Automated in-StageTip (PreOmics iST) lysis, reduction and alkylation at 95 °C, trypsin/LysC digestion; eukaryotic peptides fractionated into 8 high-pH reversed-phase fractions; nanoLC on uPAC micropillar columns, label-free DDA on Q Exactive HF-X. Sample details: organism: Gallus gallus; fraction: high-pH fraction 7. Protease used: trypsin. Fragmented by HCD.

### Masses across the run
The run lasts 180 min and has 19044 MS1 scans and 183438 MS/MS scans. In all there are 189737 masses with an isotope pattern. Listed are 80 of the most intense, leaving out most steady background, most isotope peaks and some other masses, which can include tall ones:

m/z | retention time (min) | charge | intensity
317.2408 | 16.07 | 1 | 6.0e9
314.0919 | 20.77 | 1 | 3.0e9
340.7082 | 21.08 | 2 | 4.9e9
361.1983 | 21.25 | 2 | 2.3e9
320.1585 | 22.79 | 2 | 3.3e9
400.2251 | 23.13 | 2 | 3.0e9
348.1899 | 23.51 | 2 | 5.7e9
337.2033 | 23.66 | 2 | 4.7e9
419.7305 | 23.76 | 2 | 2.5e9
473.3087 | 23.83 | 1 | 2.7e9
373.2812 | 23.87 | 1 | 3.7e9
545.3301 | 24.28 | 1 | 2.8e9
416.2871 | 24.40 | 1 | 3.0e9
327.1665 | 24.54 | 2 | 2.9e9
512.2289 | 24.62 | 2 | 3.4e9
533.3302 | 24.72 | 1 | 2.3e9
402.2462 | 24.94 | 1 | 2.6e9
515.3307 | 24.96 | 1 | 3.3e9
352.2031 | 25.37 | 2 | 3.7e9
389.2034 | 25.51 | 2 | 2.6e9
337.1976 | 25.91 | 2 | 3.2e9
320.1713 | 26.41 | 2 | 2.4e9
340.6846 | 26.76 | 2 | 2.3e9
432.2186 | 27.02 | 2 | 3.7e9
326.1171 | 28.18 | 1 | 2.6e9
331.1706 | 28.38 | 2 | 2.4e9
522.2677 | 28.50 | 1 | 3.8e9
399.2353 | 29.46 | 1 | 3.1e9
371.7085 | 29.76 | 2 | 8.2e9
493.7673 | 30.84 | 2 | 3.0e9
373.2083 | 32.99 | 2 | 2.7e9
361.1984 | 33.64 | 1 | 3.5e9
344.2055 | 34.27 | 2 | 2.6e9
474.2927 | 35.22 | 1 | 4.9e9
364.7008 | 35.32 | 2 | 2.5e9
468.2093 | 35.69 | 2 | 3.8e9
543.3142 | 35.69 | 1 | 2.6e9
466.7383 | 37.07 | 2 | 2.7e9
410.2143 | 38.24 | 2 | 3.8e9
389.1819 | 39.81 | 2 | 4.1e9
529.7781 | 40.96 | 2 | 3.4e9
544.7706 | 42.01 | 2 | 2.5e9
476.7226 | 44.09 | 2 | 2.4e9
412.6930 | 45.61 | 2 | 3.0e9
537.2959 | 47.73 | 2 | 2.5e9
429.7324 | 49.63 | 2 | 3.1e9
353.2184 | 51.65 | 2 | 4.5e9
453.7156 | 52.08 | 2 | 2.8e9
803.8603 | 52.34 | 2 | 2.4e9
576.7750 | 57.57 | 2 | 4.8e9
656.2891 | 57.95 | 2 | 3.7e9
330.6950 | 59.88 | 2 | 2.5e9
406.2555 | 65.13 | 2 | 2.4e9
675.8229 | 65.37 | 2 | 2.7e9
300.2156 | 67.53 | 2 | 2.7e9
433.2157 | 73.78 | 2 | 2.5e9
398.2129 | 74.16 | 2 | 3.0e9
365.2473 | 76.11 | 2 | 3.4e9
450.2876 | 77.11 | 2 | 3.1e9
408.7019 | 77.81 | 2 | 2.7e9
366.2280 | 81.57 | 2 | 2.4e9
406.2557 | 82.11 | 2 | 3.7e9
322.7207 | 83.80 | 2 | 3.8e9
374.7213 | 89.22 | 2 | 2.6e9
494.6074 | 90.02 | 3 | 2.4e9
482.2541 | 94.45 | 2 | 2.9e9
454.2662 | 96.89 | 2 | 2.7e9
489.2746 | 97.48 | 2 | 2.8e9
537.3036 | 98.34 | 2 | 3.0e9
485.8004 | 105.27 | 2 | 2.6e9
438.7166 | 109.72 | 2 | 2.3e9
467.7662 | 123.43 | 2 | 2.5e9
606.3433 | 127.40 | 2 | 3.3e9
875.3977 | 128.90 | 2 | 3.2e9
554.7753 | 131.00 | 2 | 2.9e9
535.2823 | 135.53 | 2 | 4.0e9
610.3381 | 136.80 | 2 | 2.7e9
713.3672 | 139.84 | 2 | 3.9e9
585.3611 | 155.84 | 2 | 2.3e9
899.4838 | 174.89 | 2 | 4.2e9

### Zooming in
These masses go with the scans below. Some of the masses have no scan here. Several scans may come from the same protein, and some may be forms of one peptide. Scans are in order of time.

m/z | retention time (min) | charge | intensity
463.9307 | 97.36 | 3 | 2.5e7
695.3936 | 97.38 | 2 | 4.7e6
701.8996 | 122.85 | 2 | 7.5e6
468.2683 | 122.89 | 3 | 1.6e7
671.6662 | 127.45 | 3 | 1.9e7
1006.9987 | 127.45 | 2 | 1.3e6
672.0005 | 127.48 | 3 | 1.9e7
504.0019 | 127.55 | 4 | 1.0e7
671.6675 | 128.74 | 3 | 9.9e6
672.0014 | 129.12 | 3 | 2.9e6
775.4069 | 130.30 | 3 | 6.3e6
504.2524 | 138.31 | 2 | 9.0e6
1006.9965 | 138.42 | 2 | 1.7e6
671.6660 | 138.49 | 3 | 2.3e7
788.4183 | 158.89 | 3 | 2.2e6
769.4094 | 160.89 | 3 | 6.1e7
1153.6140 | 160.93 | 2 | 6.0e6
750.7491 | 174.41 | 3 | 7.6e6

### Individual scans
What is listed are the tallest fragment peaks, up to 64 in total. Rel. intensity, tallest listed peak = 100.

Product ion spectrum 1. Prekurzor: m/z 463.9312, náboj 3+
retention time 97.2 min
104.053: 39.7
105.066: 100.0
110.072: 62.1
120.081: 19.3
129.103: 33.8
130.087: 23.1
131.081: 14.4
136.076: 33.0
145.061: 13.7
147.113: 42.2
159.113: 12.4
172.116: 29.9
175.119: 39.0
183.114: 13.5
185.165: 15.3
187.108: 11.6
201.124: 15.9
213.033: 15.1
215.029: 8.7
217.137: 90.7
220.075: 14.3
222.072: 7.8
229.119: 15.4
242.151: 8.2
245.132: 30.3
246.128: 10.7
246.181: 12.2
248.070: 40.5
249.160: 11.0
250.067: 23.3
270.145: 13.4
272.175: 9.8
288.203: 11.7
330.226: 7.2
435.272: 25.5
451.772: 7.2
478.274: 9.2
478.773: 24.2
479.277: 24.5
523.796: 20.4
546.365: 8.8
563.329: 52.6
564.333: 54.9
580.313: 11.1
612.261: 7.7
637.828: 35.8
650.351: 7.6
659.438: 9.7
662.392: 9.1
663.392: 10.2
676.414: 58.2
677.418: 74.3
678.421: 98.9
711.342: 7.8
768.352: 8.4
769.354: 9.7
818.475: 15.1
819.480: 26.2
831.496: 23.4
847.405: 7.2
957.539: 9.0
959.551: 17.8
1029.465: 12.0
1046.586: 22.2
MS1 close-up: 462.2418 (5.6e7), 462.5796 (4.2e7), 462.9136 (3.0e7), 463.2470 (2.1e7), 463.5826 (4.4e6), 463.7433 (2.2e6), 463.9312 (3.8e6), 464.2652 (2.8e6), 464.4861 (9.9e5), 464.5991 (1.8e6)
Annotation: 147.113 [y1] | 546.365 [y4] | 659.438 [y5] | 330.226 [y5(2+)] | 831.496 [y7] | 451.772 [y8(2+)] | 959.551 [y9] | 1046.586 [y10] | 523.796 [y10(2+)] | 245.132 [b2] | 129.103 [y1-H2O] | 130.087 [y1-NH3] | 564.333 [y11-H2O(2+)] | 217.137 [a2] | 104.053 [immonium M]
Putative IDs:
1. MLVSGAGDIK(cam)LTK [70%]

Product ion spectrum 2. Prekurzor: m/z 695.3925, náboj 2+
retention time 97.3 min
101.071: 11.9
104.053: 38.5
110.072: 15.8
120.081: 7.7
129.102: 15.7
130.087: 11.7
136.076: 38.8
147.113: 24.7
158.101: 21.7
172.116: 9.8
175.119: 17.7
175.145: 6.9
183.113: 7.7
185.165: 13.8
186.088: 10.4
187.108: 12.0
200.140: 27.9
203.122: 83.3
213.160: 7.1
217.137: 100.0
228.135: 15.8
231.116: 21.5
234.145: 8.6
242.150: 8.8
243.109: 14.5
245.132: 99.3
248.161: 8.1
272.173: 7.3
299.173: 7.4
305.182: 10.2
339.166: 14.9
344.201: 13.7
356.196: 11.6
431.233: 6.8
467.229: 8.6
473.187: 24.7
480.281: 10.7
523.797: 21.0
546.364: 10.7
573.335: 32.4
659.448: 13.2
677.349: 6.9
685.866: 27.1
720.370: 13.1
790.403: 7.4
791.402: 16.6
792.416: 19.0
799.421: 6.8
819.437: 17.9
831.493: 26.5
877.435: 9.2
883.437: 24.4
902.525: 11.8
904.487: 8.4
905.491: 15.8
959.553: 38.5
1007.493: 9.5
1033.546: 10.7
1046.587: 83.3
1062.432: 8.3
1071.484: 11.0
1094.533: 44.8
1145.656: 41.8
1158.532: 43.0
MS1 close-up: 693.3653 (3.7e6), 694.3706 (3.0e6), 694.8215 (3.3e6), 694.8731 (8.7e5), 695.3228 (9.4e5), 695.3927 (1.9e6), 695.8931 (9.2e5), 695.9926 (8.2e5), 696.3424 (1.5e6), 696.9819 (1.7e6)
Annotation: 147.113 [y1] | 248.161 [y2] | 546.364 [y4] | 659.448 [y5] | 831.493 [y7] | 902.525 [y8] | 959.553 [y9] | 480.281 [y9(2+)] | 1046.587 [y10] | 523.797 [y10(2+)] | 1145.656 [y11] | 573.335 [y11(2+)] | 245.132 [b2] | 344.201 [b3] | 431.233 [b4] | 129.102 [y1-H2O] | 130.087 [y1-NH3] | 217.137 [a2] | 185.165 [internal-LV-CO] | 186.088 [internal-GAG] | 187.108 [internal-VS] | 213.160 [internal-LV] | 104.053 [immonium M]
Putative IDs:
1. MLVSGAGDIK(cam)LTK [70%]

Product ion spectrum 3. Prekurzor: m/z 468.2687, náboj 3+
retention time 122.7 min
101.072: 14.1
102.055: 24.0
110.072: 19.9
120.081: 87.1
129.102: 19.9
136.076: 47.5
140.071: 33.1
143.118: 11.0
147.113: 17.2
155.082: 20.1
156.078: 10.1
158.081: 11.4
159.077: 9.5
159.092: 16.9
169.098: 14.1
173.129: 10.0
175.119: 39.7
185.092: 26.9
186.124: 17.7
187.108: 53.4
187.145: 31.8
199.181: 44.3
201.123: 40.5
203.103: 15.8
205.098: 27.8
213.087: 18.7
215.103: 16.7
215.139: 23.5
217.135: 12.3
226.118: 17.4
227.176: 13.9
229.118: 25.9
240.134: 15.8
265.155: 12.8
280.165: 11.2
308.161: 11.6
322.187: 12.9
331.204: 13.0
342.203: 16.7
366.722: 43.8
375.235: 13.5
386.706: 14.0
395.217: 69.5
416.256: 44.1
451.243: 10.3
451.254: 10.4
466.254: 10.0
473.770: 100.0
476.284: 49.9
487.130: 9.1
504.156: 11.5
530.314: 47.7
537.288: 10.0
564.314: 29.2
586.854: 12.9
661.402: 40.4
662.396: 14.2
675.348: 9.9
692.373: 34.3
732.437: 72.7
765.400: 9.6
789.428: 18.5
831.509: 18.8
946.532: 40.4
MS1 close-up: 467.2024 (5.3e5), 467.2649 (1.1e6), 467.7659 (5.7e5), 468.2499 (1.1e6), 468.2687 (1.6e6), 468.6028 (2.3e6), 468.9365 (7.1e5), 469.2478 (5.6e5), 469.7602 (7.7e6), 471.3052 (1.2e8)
Annotation: 175.119 [y1] | 375.235 [y3] | 476.284 [y4] | 661.402 [y5] | 331.204 [y5(2+)] | 732.437 [y6] | 366.722 [y6(2+)] | 831.509 [y7] | 416.256 [y7(2+)] | 946.532 [y8] | 473.770 [y8(2+)] | 530.314 [y9(2+)] | 586.854 [y10(2+)] | 213.087 [b2-H2O] | 102.055 [a1] | 203.103 [a2] | 342.203 [internal-LID]
Putative IDs:
1. ETLIDVAK(cam)TSLR [90%]

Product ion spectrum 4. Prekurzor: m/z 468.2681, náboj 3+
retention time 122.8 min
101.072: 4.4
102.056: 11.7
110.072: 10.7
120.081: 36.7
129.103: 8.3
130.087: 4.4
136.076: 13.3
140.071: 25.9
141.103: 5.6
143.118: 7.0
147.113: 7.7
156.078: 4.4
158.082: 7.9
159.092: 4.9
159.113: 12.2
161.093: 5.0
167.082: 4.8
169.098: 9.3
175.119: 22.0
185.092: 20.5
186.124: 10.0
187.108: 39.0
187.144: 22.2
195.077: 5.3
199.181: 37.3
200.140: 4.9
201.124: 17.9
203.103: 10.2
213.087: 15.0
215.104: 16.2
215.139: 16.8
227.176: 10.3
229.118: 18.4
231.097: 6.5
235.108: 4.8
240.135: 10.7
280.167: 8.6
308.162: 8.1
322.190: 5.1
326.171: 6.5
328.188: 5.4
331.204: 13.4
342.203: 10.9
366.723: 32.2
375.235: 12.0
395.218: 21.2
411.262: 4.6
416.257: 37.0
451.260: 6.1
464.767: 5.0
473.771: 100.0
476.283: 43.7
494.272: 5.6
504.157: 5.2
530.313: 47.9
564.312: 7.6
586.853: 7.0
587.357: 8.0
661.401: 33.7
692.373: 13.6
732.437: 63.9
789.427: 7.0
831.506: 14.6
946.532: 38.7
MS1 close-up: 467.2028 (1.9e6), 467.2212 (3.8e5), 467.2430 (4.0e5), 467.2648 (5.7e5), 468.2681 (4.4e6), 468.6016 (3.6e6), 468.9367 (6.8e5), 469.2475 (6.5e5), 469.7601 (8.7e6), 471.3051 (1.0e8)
Same precursor as scan 3 and at about the same time. Shared peaks include scan 3's y6, y6(2+), y7, y7(2+), y8, y8(2+), y9(2+) and y10(2+).
Annotation: 175.119 [y1] | 375.235 [y3] | 476.283 [y4] | 661.401 [y5] | 331.204 [y5(2+)] | 732.437 [y6] | 366.723 [y6(2+)] | 831.506 [y7] | 416.257 [y7(2+)] | 946.532 [y8] | 473.771 [y8(2+)] | 530.313 [y9(2+)] | 586.853 [y10(2+)] | 231.097 [b2] | 464.767 [y8-H2O(2+)] | 213.087 [b2-H2O] | 326.171 [b3-H2O] | 102.056 [a1] | 203.103 [a2] | 187.108 [internal-DV-CO] | 187.144 [internal-TL-CO] | 199.181 [internal-LI-CO] | 201.124 [internal-SL] | 215.104 [internal-DV] | 215.139 [internal-TL] | 227.176 [internal-LI] | 229.118 [internal-ID] | 328.188 [internal-IDV] | 342.203 [internal-LID] | 587.357 [y10(2+) 13C]
Putative IDs:
1. ETLIDVAK(cam)TSLR [90%]

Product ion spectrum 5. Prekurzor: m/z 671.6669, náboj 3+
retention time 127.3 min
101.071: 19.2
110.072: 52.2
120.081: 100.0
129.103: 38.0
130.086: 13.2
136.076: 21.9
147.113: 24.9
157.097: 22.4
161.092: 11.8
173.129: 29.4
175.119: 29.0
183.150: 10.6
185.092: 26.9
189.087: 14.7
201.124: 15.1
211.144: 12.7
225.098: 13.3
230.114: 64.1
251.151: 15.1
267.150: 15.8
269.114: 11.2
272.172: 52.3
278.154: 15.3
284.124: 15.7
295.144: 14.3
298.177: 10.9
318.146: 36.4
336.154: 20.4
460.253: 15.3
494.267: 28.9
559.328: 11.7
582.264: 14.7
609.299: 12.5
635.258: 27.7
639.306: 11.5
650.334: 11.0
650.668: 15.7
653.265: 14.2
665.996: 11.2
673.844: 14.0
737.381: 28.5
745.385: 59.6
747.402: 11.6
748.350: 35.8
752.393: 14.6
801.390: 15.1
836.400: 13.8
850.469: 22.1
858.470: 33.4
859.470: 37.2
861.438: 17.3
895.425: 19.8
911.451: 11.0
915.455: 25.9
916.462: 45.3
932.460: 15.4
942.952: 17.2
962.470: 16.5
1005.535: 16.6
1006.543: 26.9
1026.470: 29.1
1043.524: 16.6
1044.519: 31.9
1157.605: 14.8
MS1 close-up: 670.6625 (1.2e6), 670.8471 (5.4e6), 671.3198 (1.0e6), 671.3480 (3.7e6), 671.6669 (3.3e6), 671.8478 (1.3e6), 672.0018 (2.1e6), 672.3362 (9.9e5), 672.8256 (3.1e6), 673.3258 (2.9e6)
Annotation: 147.113 [y1] | 278.154 [y2] | 895.425 [y7] | 1026.470 [y8] | 582.264 [y9(2+)] | 801.390 [y13(2+)] | 942.952 [y16(2+)] | 737.381 [b7] | 850.469 [b8] | 494.267 [b9(2+)] | 673.844 [b12(2+)] | 129.103 [y1-H2O] | 130.086 [y1-NH3] | 962.470 [y8-CH4SO] | 650.334 [prec-CH4SO(3+)] | 665.996 [prec-NH3(3+)] | 284.124 [internal-PGE] | 110.072 [immonium H] | 650.668 [prec-CH4SO(3+) 13C]
Putative IDs:
1. KPGEPIDLHMVEIM(ox)EMK [98%]

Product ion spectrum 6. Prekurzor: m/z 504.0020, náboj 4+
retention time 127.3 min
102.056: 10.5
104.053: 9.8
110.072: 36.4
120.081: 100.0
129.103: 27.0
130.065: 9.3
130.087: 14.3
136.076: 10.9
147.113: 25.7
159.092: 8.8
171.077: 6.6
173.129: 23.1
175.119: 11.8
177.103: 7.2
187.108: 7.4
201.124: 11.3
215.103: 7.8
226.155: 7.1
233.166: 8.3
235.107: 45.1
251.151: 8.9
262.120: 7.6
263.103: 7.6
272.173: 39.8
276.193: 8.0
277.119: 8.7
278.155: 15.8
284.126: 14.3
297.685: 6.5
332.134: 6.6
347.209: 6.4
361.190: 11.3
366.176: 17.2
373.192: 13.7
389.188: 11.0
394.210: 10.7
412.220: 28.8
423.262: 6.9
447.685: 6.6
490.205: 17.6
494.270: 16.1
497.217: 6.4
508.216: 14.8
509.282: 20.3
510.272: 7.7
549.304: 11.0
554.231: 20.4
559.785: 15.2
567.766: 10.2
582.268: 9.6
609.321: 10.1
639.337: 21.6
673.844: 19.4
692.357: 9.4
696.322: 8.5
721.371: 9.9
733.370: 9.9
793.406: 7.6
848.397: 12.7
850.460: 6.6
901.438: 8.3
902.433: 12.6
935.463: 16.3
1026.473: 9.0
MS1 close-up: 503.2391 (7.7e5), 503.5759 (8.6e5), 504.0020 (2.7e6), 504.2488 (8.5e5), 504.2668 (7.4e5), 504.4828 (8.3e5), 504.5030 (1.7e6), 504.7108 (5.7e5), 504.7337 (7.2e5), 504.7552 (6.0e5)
Same neutral mass as scan 5, in a different charge state and at about the same time. The peaks in common include scan 5's b8, b9(2+), b12(2+), y1, y2, y8 and y9(2+).
Annotation: 147.113 [y1] | 278.155 [y2] | 554.231 [y4] | 1026.473 [y8] | 582.268 [y9(2+)] | 696.322 [y11(2+)] | 226.155 [b2] | 412.220 [b4] | 850.460 [b8] | 494.270 [b9(2+)] | 559.785 [b10(2+)] | 609.321 [b11(2+)] | 673.844 [b12(2+)] | 129.103 [y1-H2O] | 130.087 [y1-NH3] | 389.188 [y3-H2O] | 394.210 [b4-H2O] | 721.371 [b13-H2O(2+)] | 284.126 [internal-PGE] | 366.176 [internal-DLH] | 497.217 [internal-DLHM] | 102.056 [immonium E] | 104.053 [immonium M] | 110.072 [immonium H]
Putative IDs:
1. KPGEPIDLHMVEIM(ox)EMK [98%]

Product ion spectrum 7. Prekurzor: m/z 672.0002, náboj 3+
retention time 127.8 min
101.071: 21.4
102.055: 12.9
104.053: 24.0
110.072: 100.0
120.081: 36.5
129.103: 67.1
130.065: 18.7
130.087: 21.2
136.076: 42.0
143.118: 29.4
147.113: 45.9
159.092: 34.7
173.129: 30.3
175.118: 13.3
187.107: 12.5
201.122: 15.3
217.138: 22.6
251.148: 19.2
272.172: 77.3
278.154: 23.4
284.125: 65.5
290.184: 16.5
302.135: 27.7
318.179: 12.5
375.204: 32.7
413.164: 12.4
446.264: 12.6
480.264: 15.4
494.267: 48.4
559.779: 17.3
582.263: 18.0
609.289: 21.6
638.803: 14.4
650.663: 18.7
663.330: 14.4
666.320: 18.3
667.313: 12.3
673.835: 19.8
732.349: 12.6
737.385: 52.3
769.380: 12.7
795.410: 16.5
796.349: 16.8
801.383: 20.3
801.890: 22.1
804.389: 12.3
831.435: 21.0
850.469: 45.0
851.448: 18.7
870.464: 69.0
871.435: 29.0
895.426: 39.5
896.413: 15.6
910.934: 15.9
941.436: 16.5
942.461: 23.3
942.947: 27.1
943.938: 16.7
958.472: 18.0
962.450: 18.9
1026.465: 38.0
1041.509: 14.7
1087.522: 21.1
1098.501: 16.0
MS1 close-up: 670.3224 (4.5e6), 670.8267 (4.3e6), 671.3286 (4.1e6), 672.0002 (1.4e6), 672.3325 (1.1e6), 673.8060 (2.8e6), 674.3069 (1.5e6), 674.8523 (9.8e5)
Annotation: 147.113 [y1] | 278.154 [y2] | 667.313 [y5] | 796.349 [y6] | 895.426 [y7] | 1026.465 [y8] | 582.263 [y9(2+)] | 638.803 [y10(2+)] | 801.383 [y13(2+)] | 942.947 [y16(2+)] | 737.385 [b7] | 850.469 [b8] | 494.267 [b9(2+)] | 559.779 [b10(2+)] | 673.835 [b12(2+)] | 129.103 [y1-H2O] | 130.087 [y1-NH3] | 284.125 [internal-PGE] | 609.289 [internal-PGEPID] | 102.055 [immonium E] | 104.053 [immonium M] | 110.072 [immonium H] | 801.890 [y13(2+) 13C]
Putative IDs:
1. KPGEPIDLHMVEIM(ox)EMK at M+1 [98%]

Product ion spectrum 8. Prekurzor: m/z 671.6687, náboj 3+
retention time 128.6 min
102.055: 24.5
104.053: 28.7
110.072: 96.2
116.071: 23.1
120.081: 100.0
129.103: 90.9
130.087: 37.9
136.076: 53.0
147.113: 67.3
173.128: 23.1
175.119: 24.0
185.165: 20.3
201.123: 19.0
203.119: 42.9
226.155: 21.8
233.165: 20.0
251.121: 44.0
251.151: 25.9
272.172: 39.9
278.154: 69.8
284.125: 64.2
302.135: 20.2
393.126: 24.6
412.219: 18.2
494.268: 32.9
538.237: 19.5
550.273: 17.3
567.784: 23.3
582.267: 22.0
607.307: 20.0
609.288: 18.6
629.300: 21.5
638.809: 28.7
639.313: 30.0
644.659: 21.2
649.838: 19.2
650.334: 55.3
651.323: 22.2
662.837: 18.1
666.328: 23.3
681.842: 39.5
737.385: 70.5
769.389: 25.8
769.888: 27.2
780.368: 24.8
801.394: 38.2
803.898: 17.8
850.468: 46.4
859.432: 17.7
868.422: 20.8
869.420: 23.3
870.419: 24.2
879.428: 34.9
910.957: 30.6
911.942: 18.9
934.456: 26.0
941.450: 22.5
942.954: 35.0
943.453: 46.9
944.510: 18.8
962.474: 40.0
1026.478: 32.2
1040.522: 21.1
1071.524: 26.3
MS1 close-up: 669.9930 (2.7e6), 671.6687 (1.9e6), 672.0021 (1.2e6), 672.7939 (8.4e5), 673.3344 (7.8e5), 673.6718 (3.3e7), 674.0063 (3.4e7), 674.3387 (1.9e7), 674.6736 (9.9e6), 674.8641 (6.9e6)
The same neutral mass as scan 6, in a different charge state. A modification may sit on another residue here, which would move the fragments between the two sites. Recurring here: scan 6's b2, b4, b8, b9(2+), y1, y2, y8 and y9(2+).
Annotation: 147.113 [y1] | 278.154 [y2] | 538.237 [y4] | 651.323 [y5] | 780.368 [y6] | 879.428 [y7] | 1026.478 [y8] | 582.267 [y9(2+)] | 638.809 [y10(2+)] | 801.394 [y13(2+)] | 942.954 [y16(2+)] | 226.155 [b2] | 412.219 [b4] | 737.385 [b7] | 850.468 [b8] | 494.268 [b9(2+)] | 567.784 [b10(2+)] | 681.842 [b12(2+)] | 803.898 [b14(2+)] | 868.422 [b15(2+)] | 129.103 [y1-H2O] | 130.087 [y1-NH3] | 962.474 [y8-CH4SO] | 769.389 [y13-CH4SO(2+)] | 910.957 [y16-CH4SO(2+)] | 650.334 [prec-CH4SO(3+)] | 251.151 [internal-LH] | 284.125 [internal-PGE] | 609.288 [internal-PGEPID] | 102.055 [immonium E] | 104.053 [immonium M] | 110.072 [immonium H] | 639.313 [y10(2+) 13C] | 769.888 [y13-CH4SO(2+) 13C] | 943.453 [y16(2+) 13C]
Putative IDs:
1. KPGEPIDLHM(ox)VEIMEMK [99%]

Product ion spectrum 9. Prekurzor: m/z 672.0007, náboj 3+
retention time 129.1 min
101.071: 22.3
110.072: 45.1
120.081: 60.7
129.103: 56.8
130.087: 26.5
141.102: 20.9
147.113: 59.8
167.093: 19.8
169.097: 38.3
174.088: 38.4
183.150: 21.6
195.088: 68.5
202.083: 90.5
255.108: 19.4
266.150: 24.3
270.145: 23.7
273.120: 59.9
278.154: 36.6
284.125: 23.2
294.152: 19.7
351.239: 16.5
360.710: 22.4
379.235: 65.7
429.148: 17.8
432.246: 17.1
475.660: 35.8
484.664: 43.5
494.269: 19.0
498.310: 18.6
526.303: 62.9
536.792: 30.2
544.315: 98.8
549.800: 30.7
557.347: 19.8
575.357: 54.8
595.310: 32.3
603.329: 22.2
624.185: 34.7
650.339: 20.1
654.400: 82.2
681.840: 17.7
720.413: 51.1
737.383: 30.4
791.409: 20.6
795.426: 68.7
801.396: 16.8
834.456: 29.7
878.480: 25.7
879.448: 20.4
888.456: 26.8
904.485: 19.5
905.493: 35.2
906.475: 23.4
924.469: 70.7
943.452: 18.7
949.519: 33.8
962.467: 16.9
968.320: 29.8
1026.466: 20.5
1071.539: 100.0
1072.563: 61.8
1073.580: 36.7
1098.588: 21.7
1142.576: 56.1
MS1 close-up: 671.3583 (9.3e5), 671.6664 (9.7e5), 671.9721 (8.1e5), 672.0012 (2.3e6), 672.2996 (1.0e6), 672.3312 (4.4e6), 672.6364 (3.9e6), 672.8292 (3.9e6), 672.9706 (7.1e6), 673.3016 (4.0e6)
Annotation: 147.113 [y1] | 278.154 [y2] | 1026.466 [y8] | 801.396 [y13(2+)] | 737.383 [b7] | 494.269 [b9(2+)] | 681.840 [b12(2+)] | 129.103 [y1-H2O] | 130.087 [y1-NH3] | 962.467 [y8-CH4SO] | 266.150 [b3-NH3] | 650.339 [prec-CH4SO(3+)] | 110.072 [immonium H]
Putative IDs:
1. KPGEPIDLHM(ox)VEIMEMK at M+1 [90%]

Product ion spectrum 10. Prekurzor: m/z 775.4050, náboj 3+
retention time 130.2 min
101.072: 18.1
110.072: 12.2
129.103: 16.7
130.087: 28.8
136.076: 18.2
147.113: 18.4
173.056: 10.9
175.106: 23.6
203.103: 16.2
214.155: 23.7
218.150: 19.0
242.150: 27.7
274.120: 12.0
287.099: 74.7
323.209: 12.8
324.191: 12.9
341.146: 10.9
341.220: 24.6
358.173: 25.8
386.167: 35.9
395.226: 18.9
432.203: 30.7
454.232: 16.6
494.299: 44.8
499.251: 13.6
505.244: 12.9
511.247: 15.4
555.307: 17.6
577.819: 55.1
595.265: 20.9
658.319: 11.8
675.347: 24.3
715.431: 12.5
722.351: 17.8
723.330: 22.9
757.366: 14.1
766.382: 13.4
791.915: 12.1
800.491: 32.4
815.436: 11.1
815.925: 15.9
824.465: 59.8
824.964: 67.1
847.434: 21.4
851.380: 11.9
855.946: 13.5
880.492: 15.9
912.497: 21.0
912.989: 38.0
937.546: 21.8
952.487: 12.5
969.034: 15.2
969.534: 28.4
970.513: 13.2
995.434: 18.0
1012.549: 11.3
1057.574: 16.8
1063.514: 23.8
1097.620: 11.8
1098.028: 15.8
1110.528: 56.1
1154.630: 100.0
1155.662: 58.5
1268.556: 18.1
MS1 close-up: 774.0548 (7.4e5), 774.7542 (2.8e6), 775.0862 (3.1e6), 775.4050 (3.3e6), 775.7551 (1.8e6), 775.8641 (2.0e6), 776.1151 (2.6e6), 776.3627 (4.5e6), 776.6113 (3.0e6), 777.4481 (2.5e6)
Annotation: 147.113 [y1] | 218.150 [y2] | 800.491 [y8] | 937.546 [y9] | 791.915 [y14(2+)] | 855.946 [y15(2+)] | 912.497 [y16(2+)] | 969.034 [y17(2+)] | 173.056 [b2] | 287.099 [b3] | 386.167 [b4] | 499.251 [b5] | 129.103 [y1-H2O] | 130.087 [y1-NH3] | 847.434 [y15-NH3(2+)] | 880.492 [y16-CH4SO(2+)] | 358.173 [a4] | 101.072 [immonium Q] | 110.072 [immonium H] | 969.534 [y17(2+) 13C]
Putative IDs:
1. DGNVLLQEM(ox)QIQHPTASLIAK at M+2 [55%]
2. DGNVLLQ(deam)EM(ox)QIQHPTASLIAK at M+1 [25%]
The 1 Da shift has two readings: isotope or deamidation.

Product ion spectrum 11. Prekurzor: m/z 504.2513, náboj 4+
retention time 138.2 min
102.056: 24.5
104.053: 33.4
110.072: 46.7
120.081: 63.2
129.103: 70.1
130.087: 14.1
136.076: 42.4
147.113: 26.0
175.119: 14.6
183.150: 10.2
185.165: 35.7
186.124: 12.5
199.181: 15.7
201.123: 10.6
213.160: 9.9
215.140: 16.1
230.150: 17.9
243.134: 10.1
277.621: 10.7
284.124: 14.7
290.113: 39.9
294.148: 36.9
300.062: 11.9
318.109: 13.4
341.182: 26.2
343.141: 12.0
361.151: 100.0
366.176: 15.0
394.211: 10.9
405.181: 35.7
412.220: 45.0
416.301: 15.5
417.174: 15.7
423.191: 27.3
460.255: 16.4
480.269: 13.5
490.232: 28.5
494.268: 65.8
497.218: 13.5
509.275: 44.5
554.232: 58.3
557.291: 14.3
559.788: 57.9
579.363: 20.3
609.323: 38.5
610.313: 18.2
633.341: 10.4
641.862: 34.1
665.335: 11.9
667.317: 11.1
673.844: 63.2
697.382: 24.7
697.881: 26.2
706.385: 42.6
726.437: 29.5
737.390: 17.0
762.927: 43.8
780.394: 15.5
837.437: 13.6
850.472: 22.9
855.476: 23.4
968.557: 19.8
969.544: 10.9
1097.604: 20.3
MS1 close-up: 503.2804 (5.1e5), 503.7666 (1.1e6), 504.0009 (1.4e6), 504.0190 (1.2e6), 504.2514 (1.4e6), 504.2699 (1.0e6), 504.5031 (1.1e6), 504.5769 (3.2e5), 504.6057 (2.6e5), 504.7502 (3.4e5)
Annotation: 147.113 [y1] | 294.148 [y2] | 423.191 [y3] | 554.232 [y4] | 277.621 [y4(2+)] | 667.317 [y5] | 412.220 [b4] | 509.275 [b5] | 737.390 [b7] | 850.472 [b8] | 494.268 [b9(2+)] | 559.788 [b10(2+)] | 609.323 [b11(2+)] | 673.844 [b12(2+)] | 129.103 [y1-H2O] | 130.087 [y1-NH3] | 230.150 [y2-CH4SO] | 405.181 [y3-H2O] | 490.232 [y4-CH4SO] | 394.211 [b4-H2O] | 665.335 [b12-NH3(2+)] | 284.124 [internal-PGE] | 366.176 [internal-DLH] | 497.218 [internal-DLHM] | 102.056 [immonium E] | 104.053 [immonium M] | 110.072 [immonium H]
Putative IDs:
1. KPGEPIDLHMVEIMEM(ox)K at M+1 [99%]

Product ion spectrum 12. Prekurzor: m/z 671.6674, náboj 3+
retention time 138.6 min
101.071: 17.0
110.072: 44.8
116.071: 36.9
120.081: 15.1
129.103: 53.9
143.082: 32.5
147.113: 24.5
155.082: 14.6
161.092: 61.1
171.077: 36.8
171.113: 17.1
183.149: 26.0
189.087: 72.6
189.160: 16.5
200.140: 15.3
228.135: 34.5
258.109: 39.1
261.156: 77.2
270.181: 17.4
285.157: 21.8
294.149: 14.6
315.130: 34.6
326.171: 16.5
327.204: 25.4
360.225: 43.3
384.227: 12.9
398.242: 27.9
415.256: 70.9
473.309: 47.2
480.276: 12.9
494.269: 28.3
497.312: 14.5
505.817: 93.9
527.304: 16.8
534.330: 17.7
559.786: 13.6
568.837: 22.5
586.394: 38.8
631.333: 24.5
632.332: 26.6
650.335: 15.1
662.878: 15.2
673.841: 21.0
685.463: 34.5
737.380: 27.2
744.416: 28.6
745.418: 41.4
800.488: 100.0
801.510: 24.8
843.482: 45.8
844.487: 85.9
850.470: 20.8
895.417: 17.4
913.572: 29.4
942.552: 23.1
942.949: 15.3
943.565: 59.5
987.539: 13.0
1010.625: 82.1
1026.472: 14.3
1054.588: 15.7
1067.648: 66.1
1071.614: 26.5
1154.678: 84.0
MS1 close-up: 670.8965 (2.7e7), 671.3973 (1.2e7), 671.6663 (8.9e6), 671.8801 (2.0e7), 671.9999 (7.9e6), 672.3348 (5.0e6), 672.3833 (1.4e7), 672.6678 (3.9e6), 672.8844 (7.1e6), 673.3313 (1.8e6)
Same neutral mass as scan 6, at another charge, but 11 min later. A modification may sit on another residue here, which would move the fragments between the two sites. Shared peaks include that scan's b8, b9(2+), b10(2+), b12(2+), y1 and y8.
Annotation: 147.113 [y1] | 294.149 [y2] | 895.417 [y7] | 1026.472 [y8] | 942.949 [y16(2+)] | 737.380 [b7] | 850.470 [b8] | 987.539 [b9] | 494.269 [b9(2+)] | 559.786 [b10(2+)] | 673.841 [b12(2+)] | 129.103 [y1-H2O] | 650.335 [prec-CH4SO(3+)] | 110.072 [immonium H]
Putative IDs:
1. KPGEPIDLHMVEIMEM(ox)K [85%]
Likely also present: STSGPIDVLLVNK, 2+, precursor 671.88. Ions: 189.087 [b2] | 261.156 [y2] | 360.225 [y3] | 473.309 [y4] | 586.394 [y5] | 685.463 [y6] | 800.488 [y7] | 913.572 [y8] | 1010.625 [y9] | 1067.648 [y10] | 1154.678 [y11]

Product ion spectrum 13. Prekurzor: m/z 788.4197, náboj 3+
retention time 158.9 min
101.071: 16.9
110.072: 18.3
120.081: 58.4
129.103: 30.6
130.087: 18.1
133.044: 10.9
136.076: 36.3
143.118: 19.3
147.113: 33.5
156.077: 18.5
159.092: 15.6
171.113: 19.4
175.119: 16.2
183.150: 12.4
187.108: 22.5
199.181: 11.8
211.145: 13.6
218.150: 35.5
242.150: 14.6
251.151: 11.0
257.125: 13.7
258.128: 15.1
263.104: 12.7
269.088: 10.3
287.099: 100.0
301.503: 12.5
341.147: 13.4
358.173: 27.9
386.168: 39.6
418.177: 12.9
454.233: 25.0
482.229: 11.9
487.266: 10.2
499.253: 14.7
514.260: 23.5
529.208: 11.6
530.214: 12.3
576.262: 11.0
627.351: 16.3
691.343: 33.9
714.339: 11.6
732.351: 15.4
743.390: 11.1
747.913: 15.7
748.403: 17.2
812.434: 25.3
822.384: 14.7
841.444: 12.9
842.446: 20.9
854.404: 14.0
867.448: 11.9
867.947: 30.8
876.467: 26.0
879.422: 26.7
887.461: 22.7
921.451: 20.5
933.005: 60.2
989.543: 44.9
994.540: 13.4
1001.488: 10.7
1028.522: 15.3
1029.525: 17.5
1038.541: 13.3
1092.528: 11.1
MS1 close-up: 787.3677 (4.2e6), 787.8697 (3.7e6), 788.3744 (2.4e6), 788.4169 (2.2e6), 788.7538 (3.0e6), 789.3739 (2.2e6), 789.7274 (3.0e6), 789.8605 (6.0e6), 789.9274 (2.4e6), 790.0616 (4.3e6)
Annotation: 147.113 [y1] | 218.150 [y2] | 747.913 [y13(2+)] | 812.434 [y14(2+)] | 876.467 [y15(2+)] | 933.005 [y16(2+)] | 989.543 [y17(2+)] | 287.099 [b3] | 386.168 [b4] | 499.253 [b5] | 129.103 [y1-H2O] | 130.087 [y1-NH3] | 867.448 [y15-H2O(2+)] | 867.947 [y15-NH3(2+)] | 269.088 [b3-H2O] | 482.229 [b5-NH3] | 358.173 [a4] | 101.071 [immonium Q] | 110.072 [immonium H]
Putative IDs:
1. DGNVLLQEMQIQH(cam)PTASLIAK [30%]

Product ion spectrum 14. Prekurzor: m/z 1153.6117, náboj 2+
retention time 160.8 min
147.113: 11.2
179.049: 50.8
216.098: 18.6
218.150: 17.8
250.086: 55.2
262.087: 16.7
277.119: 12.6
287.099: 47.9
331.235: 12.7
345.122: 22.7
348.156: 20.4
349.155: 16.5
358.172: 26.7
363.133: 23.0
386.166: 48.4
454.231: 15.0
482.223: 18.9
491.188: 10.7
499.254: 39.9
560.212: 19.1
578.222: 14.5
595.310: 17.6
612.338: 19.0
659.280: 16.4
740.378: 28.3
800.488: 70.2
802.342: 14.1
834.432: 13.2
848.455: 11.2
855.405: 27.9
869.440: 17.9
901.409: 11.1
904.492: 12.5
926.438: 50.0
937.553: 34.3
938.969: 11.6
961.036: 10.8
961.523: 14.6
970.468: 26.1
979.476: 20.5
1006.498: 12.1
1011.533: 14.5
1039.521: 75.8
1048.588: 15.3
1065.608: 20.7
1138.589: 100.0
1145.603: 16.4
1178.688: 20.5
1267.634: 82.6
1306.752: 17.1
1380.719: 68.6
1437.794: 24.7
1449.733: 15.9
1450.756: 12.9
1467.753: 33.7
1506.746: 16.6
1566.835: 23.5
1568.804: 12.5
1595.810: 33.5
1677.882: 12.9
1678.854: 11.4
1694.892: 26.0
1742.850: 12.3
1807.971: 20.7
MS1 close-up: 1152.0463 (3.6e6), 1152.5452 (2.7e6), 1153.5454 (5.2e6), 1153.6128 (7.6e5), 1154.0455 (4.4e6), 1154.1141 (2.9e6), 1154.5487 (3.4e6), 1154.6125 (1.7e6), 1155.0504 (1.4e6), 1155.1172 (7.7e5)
Annotation: 147.113 [y1] | 218.150 [y2] | 331.235 [y3] | 800.488 [y8] | 937.553 [y9] | 1065.608 [y10] | 1178.688 [y11] | 1306.752 [y12] | 1437.794 [y13] | 1566.835 [y14] | 1694.892 [y15] | 1807.971 [y16] | 904.492 [y16(2+)] | 961.036 [y17(2+)] | 287.099 [b3] | 386.166 [b4] | 499.254 [b5] | 612.338 [b6] | 869.440 [b8] | 1506.746 [b13] | 1048.588 [y10-NH3] | 1677.882 [y15-NH3] | 482.223 [b5-NH3] | 595.310 [b6-NH3] | 358.172 [a4]
Putative IDs:
1. DGNVLLQEMQIQHPTASLIAK [99%]

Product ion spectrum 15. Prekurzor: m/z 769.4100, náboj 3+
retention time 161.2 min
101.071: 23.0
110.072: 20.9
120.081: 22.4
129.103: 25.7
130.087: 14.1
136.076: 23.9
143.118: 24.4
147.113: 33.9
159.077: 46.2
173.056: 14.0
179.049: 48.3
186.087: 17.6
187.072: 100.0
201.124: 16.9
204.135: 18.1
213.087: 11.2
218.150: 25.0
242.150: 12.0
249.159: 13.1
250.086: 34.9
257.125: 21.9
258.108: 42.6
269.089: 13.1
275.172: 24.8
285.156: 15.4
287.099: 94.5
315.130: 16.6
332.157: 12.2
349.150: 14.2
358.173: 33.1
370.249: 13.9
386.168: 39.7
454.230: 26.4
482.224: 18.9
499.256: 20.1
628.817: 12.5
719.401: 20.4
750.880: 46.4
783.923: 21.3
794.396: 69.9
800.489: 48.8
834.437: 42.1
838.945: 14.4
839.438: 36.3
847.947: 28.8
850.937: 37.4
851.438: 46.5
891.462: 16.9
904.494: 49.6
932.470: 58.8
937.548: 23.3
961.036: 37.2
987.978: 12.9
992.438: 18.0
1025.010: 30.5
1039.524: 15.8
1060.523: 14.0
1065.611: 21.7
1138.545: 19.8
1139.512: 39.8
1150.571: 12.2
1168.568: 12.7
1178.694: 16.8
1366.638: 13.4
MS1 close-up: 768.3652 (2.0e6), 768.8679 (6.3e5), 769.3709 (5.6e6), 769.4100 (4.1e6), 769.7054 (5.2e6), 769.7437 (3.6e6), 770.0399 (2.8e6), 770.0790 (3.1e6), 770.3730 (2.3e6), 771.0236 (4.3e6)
Same neutral mass as scan 14, at another charge and at about the same time. The peaks in common include scan 14's y1, y2, y8, y9, y10, y11, y16(2+) and y17(2+).
Annotation: 147.113 [y1] | 218.150 [y2] | 800.489 [y8] | 937.548 [y9] | 1065.611 [y10] | 1178.694 [y11] | 719.401 [y13(2+)] | 783.923 [y14(2+)] | 847.947 [y15(2+)] | 904.494 [y16(2+)] | 961.036 [y17(2+)] | 173.056 [b2] | 287.099 [b3] | 386.168 [b4] | 499.256 [b5] | 129.103 [y1-H2O] | 130.087 [y1-NH3] | 201.124 [y2-NH3] | 838.945 [y15-H2O(2+)] | 839.438 [y15-NH3(2+)] | 269.089 [b3-H2O] | 482.224 [b5-NH3] | 851.438 [b8-H2O] | 358.173 [a4] | 101.071 [immonium Q] | 110.072 [immonium H]
Putative IDs:
1. DGNVLLQEMQIQHPTASLIAK [99%]

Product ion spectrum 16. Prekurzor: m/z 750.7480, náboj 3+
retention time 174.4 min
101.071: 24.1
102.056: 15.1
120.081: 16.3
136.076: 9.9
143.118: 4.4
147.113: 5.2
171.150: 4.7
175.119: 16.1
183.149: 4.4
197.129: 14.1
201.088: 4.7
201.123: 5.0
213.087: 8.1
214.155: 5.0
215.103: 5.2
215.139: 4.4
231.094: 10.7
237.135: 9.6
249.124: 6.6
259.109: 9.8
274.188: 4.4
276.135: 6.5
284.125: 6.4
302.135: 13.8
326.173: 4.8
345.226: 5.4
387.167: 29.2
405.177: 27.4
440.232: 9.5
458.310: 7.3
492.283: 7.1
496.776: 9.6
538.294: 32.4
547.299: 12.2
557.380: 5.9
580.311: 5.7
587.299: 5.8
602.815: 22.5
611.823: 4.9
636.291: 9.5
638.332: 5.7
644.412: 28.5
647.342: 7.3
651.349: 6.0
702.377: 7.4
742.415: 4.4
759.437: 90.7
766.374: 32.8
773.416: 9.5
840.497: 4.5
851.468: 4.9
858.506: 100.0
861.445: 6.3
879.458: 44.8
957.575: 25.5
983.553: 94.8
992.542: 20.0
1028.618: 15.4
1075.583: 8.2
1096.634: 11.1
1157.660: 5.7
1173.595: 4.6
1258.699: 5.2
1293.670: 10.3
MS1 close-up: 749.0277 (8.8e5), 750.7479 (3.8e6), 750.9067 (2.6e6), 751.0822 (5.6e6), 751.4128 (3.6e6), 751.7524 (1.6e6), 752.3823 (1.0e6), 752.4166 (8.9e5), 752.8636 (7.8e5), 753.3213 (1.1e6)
Annotation: 175.119 [y1] | 274.188 [y2] | 345.226 [y3] | 458.310 [y4] | 557.380 [y5] | 644.412 [y6] | 759.437 [y7] | 858.506 [y8] | 957.575 [y9] | 1028.618 [y10] | 1157.660 [y11] | 1258.699 [y12] | 237.135 [b2] | 580.311 [b5] | 651.349 [b6] | 326.173 [b6(2+)] | 766.374 [b7] | 879.458 [b8] | 440.232 [b8(2+)] | 992.542 [b9] | 496.776 [b9(2+)] | 547.299 [b10(2+)] | 611.823 [b11(2+)] | 1293.670 [b12] | 647.342 [b12(2+)] | 742.415 [y7-NH3] | 840.497 [y8-H2O] | 861.445 [b8-H2O] | 1075.583 [b10-H2O] | 538.294 [b10-H2O(2+)] | 602.815 [b11-H2O(2+)] | 638.332 [b12-H2O(2+)] | 851.468 [a8] | 197.129 [internal-LT-H2O] | 201.088 [internal-EA] | 215.103 [internal-VD] | 215.139 [internal-LT] | 284.125 [internal-TEA-H2O] | 302.135 [internal-TEA] | 102.056 [immonium E]
Putative IDs:
1. VHTELADILTEAVVDSVLAVR [99%]

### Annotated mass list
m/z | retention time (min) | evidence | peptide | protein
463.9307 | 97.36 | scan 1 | MLVSGAGDIK(cam)LTK (uncertain) | CCT6 (or a close relative), if the peptide is right
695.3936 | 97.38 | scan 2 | MLVSGAGDIK(cam)LTK (uncertain) | CCT6 (or a close relative), if the peptide is right
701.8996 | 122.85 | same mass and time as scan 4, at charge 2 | ETLIDVAK(cam)TSLR | CCT6
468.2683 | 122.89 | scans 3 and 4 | ETLIDVAK(cam)TSLR | CCT6
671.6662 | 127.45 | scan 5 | KPGEPIDLHMVEIM(ox)EMK | CCT6
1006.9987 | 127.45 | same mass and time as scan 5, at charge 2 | KPGEPIDLHMVEIM(ox)EMK | CCT6
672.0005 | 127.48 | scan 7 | KPGEPIDLHMVEIM(ox)EMK at M+1 | CCT6
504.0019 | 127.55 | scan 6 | KPGEPIDLHMVEIM(ox)EMK | CCT6
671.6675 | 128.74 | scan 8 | KPGEPIDLHM(ox)VEIMEMK | CCT6
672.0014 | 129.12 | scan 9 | KPGEPIDLHM(ox)VEIMEMK at M+1 | CCT6
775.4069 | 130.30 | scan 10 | DGNVLLQEM(ox)QIQHPTASLIAK at M+2 (uncertain) | CCT6, if the peptide is right
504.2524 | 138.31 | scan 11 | KPGEPIDLHMVEIMEM(ox)K at M+1 | CCT6
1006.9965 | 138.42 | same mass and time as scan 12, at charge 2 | KPGEPIDLHMVEIMEM(ox)K | CCT6
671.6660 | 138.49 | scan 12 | KPGEPIDLHMVEIMEM(ox)K | CCT6
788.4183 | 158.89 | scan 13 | DGNVLLQEMQIQH(cam)PTASLIAK (only a guess) | CCT6, if the peptide is right
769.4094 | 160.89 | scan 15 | DGNVLLQEMQIQHPTASLIAK | CCT6
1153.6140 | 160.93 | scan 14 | DGNVLLQEMQIQHPTASLIAK | CCT6
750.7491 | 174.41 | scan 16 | VHTELADILTEAVVDSVLAVR | CCT6

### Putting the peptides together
- Scans 3, 4, 5, 6, 7, 8, 9, 11, 12, 14, 15 and 16: 4 peptides of T-complex protein 1 subunit zeta (CCT6, Q5ZJ54). These scans cover residues 58-78, 145-156 and 159-196 of its 530 residues. Scans 1, 2, 10 and 13 may belong here too.